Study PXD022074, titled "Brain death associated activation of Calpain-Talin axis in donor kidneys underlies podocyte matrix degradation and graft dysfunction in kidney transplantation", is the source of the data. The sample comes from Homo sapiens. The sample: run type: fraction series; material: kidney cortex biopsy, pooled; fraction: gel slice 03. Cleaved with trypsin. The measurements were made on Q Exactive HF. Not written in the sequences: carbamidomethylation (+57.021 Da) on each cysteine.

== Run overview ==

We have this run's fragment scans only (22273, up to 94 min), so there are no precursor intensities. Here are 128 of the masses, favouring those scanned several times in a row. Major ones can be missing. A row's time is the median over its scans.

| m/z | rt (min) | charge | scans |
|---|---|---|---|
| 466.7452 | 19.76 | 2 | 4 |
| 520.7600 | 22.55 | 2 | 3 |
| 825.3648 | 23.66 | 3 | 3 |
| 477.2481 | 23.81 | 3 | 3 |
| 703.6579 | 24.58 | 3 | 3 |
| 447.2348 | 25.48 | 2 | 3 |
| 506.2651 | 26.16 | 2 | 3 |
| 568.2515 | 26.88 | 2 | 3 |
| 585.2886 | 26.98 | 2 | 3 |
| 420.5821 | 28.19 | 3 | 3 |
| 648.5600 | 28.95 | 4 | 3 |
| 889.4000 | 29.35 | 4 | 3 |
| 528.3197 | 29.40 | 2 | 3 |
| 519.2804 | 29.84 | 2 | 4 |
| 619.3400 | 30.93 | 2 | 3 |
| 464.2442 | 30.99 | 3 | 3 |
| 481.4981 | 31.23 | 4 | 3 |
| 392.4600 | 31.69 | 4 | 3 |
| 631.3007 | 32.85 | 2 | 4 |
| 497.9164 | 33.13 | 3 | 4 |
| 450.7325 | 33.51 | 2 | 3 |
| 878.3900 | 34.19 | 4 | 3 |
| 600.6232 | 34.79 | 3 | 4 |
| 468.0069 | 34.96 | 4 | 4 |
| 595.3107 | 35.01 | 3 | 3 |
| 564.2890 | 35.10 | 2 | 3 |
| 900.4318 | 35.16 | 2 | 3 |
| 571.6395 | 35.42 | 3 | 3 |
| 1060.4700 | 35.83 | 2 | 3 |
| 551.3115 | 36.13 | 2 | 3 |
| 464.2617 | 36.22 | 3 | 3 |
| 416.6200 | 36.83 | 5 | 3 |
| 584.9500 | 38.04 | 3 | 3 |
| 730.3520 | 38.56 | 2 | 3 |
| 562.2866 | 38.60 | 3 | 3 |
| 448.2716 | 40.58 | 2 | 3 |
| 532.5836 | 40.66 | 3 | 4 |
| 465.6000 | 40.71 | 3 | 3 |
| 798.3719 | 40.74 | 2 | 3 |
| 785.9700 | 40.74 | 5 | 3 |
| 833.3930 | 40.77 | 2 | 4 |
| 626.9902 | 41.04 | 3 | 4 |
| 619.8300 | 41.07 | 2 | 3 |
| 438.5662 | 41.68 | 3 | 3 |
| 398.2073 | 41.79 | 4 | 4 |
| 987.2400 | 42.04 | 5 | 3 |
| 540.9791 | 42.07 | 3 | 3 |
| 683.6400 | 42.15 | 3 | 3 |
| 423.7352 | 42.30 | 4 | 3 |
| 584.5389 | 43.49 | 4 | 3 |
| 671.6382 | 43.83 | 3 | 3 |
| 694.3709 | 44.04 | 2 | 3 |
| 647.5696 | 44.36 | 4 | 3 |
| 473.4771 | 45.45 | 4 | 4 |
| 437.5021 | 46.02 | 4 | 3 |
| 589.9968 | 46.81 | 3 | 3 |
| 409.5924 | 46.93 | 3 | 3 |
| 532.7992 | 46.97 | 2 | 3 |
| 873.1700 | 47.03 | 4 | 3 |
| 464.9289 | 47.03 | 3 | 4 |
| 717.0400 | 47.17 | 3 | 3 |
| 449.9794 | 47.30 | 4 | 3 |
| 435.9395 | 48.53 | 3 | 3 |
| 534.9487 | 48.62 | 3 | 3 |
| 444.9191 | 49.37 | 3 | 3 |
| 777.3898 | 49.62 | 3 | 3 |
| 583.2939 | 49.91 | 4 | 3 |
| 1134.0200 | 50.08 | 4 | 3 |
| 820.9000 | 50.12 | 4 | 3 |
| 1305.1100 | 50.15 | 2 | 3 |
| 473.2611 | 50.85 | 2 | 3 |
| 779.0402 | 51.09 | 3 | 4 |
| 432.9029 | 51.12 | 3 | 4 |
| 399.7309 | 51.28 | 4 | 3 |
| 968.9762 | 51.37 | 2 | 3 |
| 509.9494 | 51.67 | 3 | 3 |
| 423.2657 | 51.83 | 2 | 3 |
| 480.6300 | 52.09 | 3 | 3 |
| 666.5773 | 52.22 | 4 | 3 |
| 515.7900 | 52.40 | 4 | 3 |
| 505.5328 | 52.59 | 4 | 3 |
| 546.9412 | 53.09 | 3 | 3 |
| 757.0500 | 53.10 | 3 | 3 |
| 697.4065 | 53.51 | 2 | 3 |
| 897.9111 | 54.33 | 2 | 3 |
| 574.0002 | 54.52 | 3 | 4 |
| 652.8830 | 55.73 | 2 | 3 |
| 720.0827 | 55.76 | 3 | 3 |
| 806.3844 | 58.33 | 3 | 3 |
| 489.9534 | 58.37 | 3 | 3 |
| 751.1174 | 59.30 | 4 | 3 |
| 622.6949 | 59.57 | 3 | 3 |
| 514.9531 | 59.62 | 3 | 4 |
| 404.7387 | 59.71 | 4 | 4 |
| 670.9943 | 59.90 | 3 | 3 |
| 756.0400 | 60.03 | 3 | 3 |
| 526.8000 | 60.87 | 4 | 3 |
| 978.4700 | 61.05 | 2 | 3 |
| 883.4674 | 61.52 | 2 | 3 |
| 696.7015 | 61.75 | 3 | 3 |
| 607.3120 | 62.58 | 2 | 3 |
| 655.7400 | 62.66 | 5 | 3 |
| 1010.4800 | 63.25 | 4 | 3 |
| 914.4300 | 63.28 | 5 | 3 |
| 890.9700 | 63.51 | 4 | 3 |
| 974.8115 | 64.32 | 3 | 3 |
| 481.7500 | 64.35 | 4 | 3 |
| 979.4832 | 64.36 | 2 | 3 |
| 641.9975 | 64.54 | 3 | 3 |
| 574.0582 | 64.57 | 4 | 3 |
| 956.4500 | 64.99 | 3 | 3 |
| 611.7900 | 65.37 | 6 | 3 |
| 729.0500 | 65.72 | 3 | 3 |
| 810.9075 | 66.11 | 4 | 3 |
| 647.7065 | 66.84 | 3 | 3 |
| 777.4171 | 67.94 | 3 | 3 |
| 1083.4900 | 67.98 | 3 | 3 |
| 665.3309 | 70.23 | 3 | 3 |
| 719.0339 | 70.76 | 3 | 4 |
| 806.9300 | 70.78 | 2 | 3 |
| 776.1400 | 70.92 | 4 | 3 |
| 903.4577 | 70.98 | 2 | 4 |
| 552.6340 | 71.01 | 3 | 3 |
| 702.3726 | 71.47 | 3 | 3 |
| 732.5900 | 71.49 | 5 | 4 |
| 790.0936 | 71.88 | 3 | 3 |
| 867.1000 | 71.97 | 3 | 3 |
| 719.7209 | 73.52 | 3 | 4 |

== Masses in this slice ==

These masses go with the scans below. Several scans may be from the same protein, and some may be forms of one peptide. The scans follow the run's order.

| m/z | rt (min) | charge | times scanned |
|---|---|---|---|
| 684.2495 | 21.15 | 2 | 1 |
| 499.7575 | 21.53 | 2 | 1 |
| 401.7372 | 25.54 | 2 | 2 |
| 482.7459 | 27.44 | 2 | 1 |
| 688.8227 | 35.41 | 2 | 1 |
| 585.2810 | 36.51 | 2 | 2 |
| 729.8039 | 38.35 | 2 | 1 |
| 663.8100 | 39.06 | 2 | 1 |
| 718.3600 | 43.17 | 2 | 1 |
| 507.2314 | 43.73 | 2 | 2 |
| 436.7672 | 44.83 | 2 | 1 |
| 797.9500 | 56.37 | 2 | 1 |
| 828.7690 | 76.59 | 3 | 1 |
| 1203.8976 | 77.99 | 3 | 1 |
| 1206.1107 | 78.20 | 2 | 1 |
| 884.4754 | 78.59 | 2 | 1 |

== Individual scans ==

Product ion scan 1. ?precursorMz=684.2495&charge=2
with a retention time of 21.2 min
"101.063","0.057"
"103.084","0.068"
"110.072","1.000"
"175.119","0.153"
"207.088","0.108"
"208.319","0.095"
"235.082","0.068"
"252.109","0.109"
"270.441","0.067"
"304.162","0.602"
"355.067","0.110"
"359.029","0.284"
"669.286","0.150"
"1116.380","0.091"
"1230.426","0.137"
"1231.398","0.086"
Peaks accounted for:
| m/z | ion |
|---|---|
| 110.072 | imm. H |
| 175.119 | y1 |
| 235.082 | b2-17 |
| 252.109 | b2 |
| 304.162 | y2 |
| 669.286 | y5 |
| 1116.380 | y9 |
| 1230.426 | y10 |
Candidate: HNDCGDYSDER
Certainty: very high
Close rivals: none close

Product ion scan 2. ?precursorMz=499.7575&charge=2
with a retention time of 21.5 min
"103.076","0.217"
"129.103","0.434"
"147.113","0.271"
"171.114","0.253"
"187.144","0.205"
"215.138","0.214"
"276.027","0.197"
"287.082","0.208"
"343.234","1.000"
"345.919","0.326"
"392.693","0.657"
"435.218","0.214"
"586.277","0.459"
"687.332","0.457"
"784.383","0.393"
Peaks accounted for:
| m/z | ion |
|---|---|
| 129.103 | y1-18 |
| 147.113 | y1 |
| 187.144 | a2 |
| 215.138 | b2 |
| 392.693 | y7^2 |
| 586.277 | y5 |
| 687.332 | y6 |
| 784.383 | y7 |
Candidate: LTPTGHNMK
Certainty: very high
Close rivals: none close

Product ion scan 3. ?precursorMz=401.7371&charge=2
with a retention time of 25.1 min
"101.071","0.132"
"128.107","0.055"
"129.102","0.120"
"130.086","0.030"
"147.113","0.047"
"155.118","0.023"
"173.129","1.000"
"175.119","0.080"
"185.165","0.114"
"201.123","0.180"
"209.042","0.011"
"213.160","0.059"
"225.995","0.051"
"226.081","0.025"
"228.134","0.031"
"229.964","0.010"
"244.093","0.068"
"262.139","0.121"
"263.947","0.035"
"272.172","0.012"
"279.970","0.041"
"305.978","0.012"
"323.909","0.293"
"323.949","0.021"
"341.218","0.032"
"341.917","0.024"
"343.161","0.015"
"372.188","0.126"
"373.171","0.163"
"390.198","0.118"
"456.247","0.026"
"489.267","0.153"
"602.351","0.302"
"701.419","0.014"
Peaks accounted for:
| m/z | ion |
|---|---|
| 101.071 | imm. Q |
| 129.102 | y1-18 |
| 130.086 | y1-17 |
| 147.113 | y1 |
| 173.129 | a2 |
| 185.165 | int. VI-28 |
| 201.123 | b2 |
| 213.160 | int. VI |
| 228.134 | int. VQ |
| 244.093 | int. QD |
| 262.139 | y2 |
| 341.218 | int. IVQ |
| 343.161 | int. VQD |
| 372.188 | y3-18 |
| 373.171 | y3-17 |
| 390.198 | y3 |
| 456.247 | int. IVQD |
| 489.267 | y4 |
| 602.351 | y5 |
| 701.419 | y6 |
Candidate: TVIVQDK
Certainty: very high
Close rivals: none close

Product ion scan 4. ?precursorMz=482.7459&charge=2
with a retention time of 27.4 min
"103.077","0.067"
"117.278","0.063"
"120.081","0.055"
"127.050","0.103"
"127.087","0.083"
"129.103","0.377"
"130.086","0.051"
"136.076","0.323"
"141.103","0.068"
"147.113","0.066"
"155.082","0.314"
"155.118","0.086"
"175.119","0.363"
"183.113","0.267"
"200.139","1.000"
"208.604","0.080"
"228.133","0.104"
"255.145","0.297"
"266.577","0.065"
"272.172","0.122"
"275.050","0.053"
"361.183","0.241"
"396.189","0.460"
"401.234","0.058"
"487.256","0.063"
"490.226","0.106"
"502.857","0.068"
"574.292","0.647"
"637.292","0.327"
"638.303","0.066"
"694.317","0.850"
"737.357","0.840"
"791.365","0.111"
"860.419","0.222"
Peaks accounted for:
| m/z | ion |
|---|---|
| 136.076 | imm. Y |
| 175.119 | y1 |
| 200.139 | a2 |
| 228.133 | b2 |
| 255.145 | y2-17 |
| 272.172 | y2 |
| 487.256 | y4 |
| 574.292 | y5 |
| 737.357 | y6 |
Candidate: NLYSTNPR
Certainty: very high
Close rivals: none close
Apparently also in the isolation window: GDPGFEGER, 2+, precursor 482.21. Ions: y3 361.183, y4 490.226, y5 637.292, y6 694.317, y7 791.365

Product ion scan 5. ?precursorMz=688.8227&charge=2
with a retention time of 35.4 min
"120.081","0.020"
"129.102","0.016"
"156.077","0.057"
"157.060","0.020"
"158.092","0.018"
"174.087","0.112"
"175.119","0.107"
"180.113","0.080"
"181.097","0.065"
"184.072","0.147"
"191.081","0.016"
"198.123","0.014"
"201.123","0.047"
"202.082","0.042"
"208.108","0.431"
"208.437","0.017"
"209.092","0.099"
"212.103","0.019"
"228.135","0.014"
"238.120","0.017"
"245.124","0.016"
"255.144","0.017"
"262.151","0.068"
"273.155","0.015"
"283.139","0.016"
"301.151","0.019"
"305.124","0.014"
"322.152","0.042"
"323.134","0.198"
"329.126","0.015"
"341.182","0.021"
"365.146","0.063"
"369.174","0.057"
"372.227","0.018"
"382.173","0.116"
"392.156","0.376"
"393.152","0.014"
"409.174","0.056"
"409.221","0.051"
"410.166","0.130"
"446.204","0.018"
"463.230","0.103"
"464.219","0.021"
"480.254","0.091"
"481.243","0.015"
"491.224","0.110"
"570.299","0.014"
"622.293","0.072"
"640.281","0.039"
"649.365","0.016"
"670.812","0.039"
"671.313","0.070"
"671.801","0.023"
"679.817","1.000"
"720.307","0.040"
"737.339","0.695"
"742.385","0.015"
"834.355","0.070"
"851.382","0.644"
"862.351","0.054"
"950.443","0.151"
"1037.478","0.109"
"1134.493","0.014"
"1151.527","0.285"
Peaks accounted for:
| m/z | ion |
|---|---|
| 120.081 | imm. F |
| 158.092 | y1-17 |
| 174.087 | int. NS-28 |
| 175.119 | y1 |
| 184.072 | int. NS-18 |
| 198.123 | a2 |
| 202.082 | int. NS |
| 208.108 | b2-18 |
| 209.092 | b2-17 |
| 212.103 | int. PN |
| 245.124 | y2-17 |
| 262.151 | y2 |
| 283.139 | int. NSV-18 |
| 301.151 | int. NSV |
| 322.152 | b3-18 |
| 323.134 | b3-17 |
| 329.126 | int. PCA |
| 369.174 | y6^2 |
| 409.221 | y3 |
| 410.166 | b4-17 |
| 463.230 | y4-17 |
| 480.254 | y4 |
| 622.293 | b6-18 |
| 640.281 | y5 |
| 679.817 | prec-18^2 |
| 720.307 | y6-17 |
| 737.339 | y6 |
| 834.355 | y7-17 |
| 851.382 | y7 |
| 950.443 | y8 |
| 1037.478 | y9 |
| 1134.493 | y10-17 |
| 1151.527 | y10 |
Candidate: QPNSVNPCAFSR
Certainty: very high
Close rivals: none close

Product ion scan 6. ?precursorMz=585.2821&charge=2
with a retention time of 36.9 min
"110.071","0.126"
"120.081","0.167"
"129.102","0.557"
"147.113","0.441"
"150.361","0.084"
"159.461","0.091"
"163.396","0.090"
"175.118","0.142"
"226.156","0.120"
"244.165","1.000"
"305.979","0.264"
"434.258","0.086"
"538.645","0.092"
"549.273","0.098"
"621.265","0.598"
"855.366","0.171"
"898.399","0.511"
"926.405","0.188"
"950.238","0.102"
Peaks accounted for:
| m/z | ion |
|---|---|
| 120.081 | imm. F |
| 129.102 | y1-18 |
| 147.113 | y1 |
| 226.156 | y2-18 |
| 244.165 | y2 |
| 621.265 | b5 |
| 855.366 | b7 |
| 926.405 | b8 |
Candidate: RSDFDFSAPK
Certainty: high
Close rivals: none close

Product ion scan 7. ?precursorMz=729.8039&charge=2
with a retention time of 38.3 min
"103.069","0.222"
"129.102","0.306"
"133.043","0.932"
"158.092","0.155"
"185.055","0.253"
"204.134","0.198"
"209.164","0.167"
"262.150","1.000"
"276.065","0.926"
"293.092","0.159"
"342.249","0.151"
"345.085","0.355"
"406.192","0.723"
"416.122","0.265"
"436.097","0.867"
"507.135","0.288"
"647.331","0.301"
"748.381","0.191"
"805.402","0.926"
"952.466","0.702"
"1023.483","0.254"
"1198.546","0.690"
Peaks accounted for:
| m/z | ion |
|---|---|
| 129.102 | y1-18 |
| 133.043 | a1 |
| 204.134 | y2 |
| 276.065 | b2 |
| 406.192 | y4 |
| 436.097 | b3 |
| 507.135 | b4 |
| 647.331 | y6 |
| 748.381 | y7 |
| 805.402 | y8 |
| 952.466 | y9 |
Candidate: CDCAFGTLQSDGK
Certainty: very high
Close rivals: none close

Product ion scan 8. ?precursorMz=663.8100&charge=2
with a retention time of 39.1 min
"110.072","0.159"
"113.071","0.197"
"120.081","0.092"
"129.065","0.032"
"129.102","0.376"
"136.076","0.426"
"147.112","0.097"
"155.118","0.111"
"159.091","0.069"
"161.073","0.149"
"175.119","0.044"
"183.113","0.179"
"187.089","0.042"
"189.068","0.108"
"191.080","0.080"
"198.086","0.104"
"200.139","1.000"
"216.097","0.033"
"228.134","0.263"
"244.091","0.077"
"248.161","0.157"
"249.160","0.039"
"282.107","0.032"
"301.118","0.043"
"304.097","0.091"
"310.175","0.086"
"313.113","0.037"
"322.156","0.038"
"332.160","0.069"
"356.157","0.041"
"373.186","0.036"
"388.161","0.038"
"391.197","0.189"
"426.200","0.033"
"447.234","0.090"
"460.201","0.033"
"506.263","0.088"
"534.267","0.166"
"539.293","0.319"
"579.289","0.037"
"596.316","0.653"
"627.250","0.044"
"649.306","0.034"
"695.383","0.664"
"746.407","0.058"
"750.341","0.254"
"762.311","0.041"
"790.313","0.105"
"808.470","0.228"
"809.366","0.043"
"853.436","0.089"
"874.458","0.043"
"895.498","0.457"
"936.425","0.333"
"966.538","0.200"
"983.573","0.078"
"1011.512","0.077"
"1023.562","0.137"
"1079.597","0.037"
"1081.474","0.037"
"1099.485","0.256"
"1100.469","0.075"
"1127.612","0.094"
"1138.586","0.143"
Peaks accounted for:
| m/z | ion |
|---|---|
| 110.072 | imm. H |
| 129.102 | y1-18 |
| 136.076 | imm. Y |
| 147.112 | y1 |
| 159.091 | imm. W |
| 200.139 | a2 |
| 228.134 | b2 |
| 310.175 | y2 |
| 373.186 | b3-18 |
| 388.161 | int. SHY |
| 391.197 | b3 |
| 447.234 | y3 |
| 460.201 | y7-17^2 |
| 534.267 | y4 |
| 750.341 | y6 |
| 936.425 | y7 |
| 1081.474 | y8-18 |
| 1099.485 | y8 |
Candidate: NLYWTDSHYK
Certainty: very high
Close rivals: none close

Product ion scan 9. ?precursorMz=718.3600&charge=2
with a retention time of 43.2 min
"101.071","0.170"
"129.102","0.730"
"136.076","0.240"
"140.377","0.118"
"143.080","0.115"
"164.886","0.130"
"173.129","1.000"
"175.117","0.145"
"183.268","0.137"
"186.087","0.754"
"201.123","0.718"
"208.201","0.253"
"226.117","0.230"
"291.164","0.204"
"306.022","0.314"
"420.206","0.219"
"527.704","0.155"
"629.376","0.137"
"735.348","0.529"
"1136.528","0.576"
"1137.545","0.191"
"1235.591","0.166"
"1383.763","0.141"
Peaks accounted for:
| m/z | ion |
|---|---|
| 101.071 | imm. Q |
| 129.102 | y1-18 |
| 173.129 | a2 |
| 201.123 | b2 |
| 291.164 | y3 |
| 420.206 | y4 |
| 735.348 | y7 |
| 1136.528 | y10 |
| 1235.591 | y11 |
Candidate: SIVCQIDTVEGSK
Certainty: high
Close rivals: none close

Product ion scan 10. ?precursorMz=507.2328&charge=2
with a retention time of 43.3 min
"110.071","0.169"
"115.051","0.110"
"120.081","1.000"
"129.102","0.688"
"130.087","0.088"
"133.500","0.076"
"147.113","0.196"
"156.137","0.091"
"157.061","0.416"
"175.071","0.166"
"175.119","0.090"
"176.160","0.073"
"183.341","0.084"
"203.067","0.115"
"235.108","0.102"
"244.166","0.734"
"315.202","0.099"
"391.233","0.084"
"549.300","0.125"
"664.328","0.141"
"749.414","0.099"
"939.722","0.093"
Peaks accounted for:
| m/z | ion |
|---|---|
| 120.081 | imm. F |
| 129.102 | y1-18 |
| 130.087 | y1-17 |
| 147.113 | y1 |
| 175.071 | a2 |
| 203.067 | b2 |
| 235.108 | int. FS |
| 244.166 | y2 |
| 315.202 | y3 |
| 549.300 | y5 |
| 664.328 | y6 |
Candidate: SDFDFSAPK
Certainty: very high
Close rivals: none close

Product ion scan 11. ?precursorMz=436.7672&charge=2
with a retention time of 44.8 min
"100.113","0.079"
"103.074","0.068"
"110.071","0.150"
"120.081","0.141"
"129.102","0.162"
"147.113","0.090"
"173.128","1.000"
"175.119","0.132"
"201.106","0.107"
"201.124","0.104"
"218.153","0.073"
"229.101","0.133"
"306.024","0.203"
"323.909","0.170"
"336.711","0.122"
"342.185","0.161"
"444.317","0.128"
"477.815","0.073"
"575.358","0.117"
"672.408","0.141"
Peaks accounted for:
| m/z | ion |
|---|---|
| 129.102 | y1-18 |
| 147.113 | y1 |
| 173.128 | a2 |
| 201.106 | int. PM-28 |
| 201.124 | b2 |
| 218.153 | y2 |
| 229.101 | int. PM |
| 336.711 | y6^2 |
| 342.185 | int. PML |
| 444.317 | y4 |
| 575.358 | y5 |
| 672.408 | y6 |
Candidate: TVPMLLAK
Certainty: very high
Close rivals: none close

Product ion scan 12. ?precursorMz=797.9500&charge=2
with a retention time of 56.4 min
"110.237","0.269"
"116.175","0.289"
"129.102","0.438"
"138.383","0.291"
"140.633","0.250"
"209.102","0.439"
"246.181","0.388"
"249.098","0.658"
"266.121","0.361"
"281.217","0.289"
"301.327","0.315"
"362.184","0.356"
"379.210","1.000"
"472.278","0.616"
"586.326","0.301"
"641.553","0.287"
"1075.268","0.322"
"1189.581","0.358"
Peaks accounted for:
| m/z | ion |
|---|---|
| 129.102 | y1-18 |
| 246.181 | y2 |
| 249.098 | b2-17 |
| 362.184 | b3-17 |
| 379.210 | b3 |
| 472.278 | y4 |
| 586.326 | y5 |
Candidate: QHIIFGISLNPEVK
Certainty: high
Close rivals: none close

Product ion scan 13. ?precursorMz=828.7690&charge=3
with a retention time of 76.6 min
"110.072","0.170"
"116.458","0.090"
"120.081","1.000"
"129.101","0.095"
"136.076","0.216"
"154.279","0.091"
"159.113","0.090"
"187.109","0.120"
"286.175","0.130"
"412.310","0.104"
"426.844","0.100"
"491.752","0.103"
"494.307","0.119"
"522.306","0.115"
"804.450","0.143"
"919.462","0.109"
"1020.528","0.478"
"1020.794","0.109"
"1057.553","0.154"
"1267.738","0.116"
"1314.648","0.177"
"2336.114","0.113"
Peaks accounted for:
| m/z | ion |
|---|---|
| 110.072 | imm. H |
| 120.081 | imm. F |
| 129.101 | y1-18 |
| 136.076 | imm. Y |
| 159.113 | a2 |
| 187.109 | b2 |
| 286.175 | b3 |
| 494.307 | a5 |
| 522.306 | b5 |
| 804.450 | y6 |
| 919.462 | y7 |
| 1020.528 | y8 |
| 1057.553 | b10 |
| 1314.648 | y10 |
Candidate: SVVVHPFAGYLFFTDWFRPAK
Certainty: high
Close rivals: none close

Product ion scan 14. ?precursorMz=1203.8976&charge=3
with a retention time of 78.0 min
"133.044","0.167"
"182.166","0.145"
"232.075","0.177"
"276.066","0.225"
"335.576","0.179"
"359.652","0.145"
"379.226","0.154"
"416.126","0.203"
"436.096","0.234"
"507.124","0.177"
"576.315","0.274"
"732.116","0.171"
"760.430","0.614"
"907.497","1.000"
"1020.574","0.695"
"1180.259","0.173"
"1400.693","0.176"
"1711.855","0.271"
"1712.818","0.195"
Relative to scan 7, the neutral mass is about 2151.08 Da heavier. The peaks in common include scan 7's b2, b3 and b4.
Peaks accounted for:
| m/z | ion |
|---|---|
| 133.044 | a1 |
| 232.075 | int. CA |
| 276.066 | b2 |
| 436.096 | b3 |
| 507.124 | b4 |
| 576.315 | y5 |
| 760.430 | y7 |
| 907.497 | y8 |
| 1020.574 | y9 |
Candidate: CDCAFGTLQSDGKNCAISTENFLIFALSNSLR
Certainty: low
Close rivals: none close

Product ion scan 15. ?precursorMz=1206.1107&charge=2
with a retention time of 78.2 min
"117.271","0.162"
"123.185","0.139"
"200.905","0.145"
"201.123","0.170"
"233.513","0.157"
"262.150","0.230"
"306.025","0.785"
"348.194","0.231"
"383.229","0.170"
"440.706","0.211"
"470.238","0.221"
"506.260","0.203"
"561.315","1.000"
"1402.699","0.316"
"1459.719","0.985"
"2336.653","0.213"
Peaks accounted for:
| m/z | ion |
|---|---|
| 201.123 | b2 |
| 262.150 | y2 |
| 348.194 | b3 |
| 506.260 | b5 |
| 561.315 | y4 |
| 1402.699 | y12 |
| 1459.719 | y13 |
Candidate: TVFASISM[+15.9949]VGPSMNLALDWISR
Certainty: high
Close rivals: none close

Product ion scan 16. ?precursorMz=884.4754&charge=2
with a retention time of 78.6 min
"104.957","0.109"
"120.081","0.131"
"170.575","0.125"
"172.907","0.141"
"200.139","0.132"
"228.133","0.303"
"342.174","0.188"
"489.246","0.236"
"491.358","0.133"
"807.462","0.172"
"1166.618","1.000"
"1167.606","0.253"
Peaks accounted for:
| m/z | ion |
|---|---|
| 120.081 | imm. F |
| 200.139 | a2 |
| 228.133 | b2 |
| 342.174 | b3 |
| 489.246 | b4 |
| 807.462 | y7 |
| 1166.618 | y10 |
Candidate: NLNFIPFDIFITASR
Certainty: high
Close rivals: none close

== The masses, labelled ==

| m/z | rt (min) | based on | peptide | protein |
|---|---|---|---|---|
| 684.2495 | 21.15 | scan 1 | HNDCGDYSDER | LRP2 |
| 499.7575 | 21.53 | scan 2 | LTPTGHNMK | VPS13A |
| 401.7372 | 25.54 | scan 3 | TVIVQDK | LRP2 |
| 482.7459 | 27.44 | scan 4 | NLYSTNPR | LRP2 |
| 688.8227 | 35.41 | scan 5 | QPNSVNPCAFSR | LRP2 |
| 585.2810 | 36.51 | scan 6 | RSDFDFSAPK | VPS13A |
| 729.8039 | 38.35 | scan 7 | CDCAFGTLQSDGK | LRP2 |
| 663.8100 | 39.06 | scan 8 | NLYWTDSHYK | LRP2 |
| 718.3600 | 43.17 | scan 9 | SIVCQIDTVEGSK | VPS13A |
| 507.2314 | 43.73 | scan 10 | SDFDFSAPK | VPS13A |
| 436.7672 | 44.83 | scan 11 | TVPMLLAK | VPS13A |
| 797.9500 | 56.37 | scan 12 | QHIIFGISLNPEVK | LRP2 |
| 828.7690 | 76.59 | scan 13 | SVVVHPFAGYLFFTDWFRPAK | LRP2 |
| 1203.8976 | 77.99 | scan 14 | CDCAFGTLQSDGKNCAISTENFLIFALSNSLR (uncertain) | LRP2, if the peptide is right |
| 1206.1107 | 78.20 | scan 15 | TVFASISM[+15.9949]VGPSMNLALDWISR | LRP2 |
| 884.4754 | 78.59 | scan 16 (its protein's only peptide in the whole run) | NLNFIPFDIFITASR | VPS13B (rests on one peptide) |

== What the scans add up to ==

- Scans 1, 3, 4, 5, 7, 8, 12, 13 and 15: 9 peptides of Low-density lipoprotein receptor-related protein 2 (LRP2, P98164). These scans cover residues 797-806, 830-850, 1590-1596, 1697-1708, 1753-1766, 1812-1841, 2368-2380 and 3015-3025 of its 4655 residues. Scan 14 may belong here too.
- Scans 2, 6, 9, 10 and 11: 5 peptides of Intermembrane lipid transfer protein VPS13A (VPS13A, Q96RL7). These scans cover residues 267-276, 1741-1748, 1976-1988 and 2605-2613 of its 3174 residues.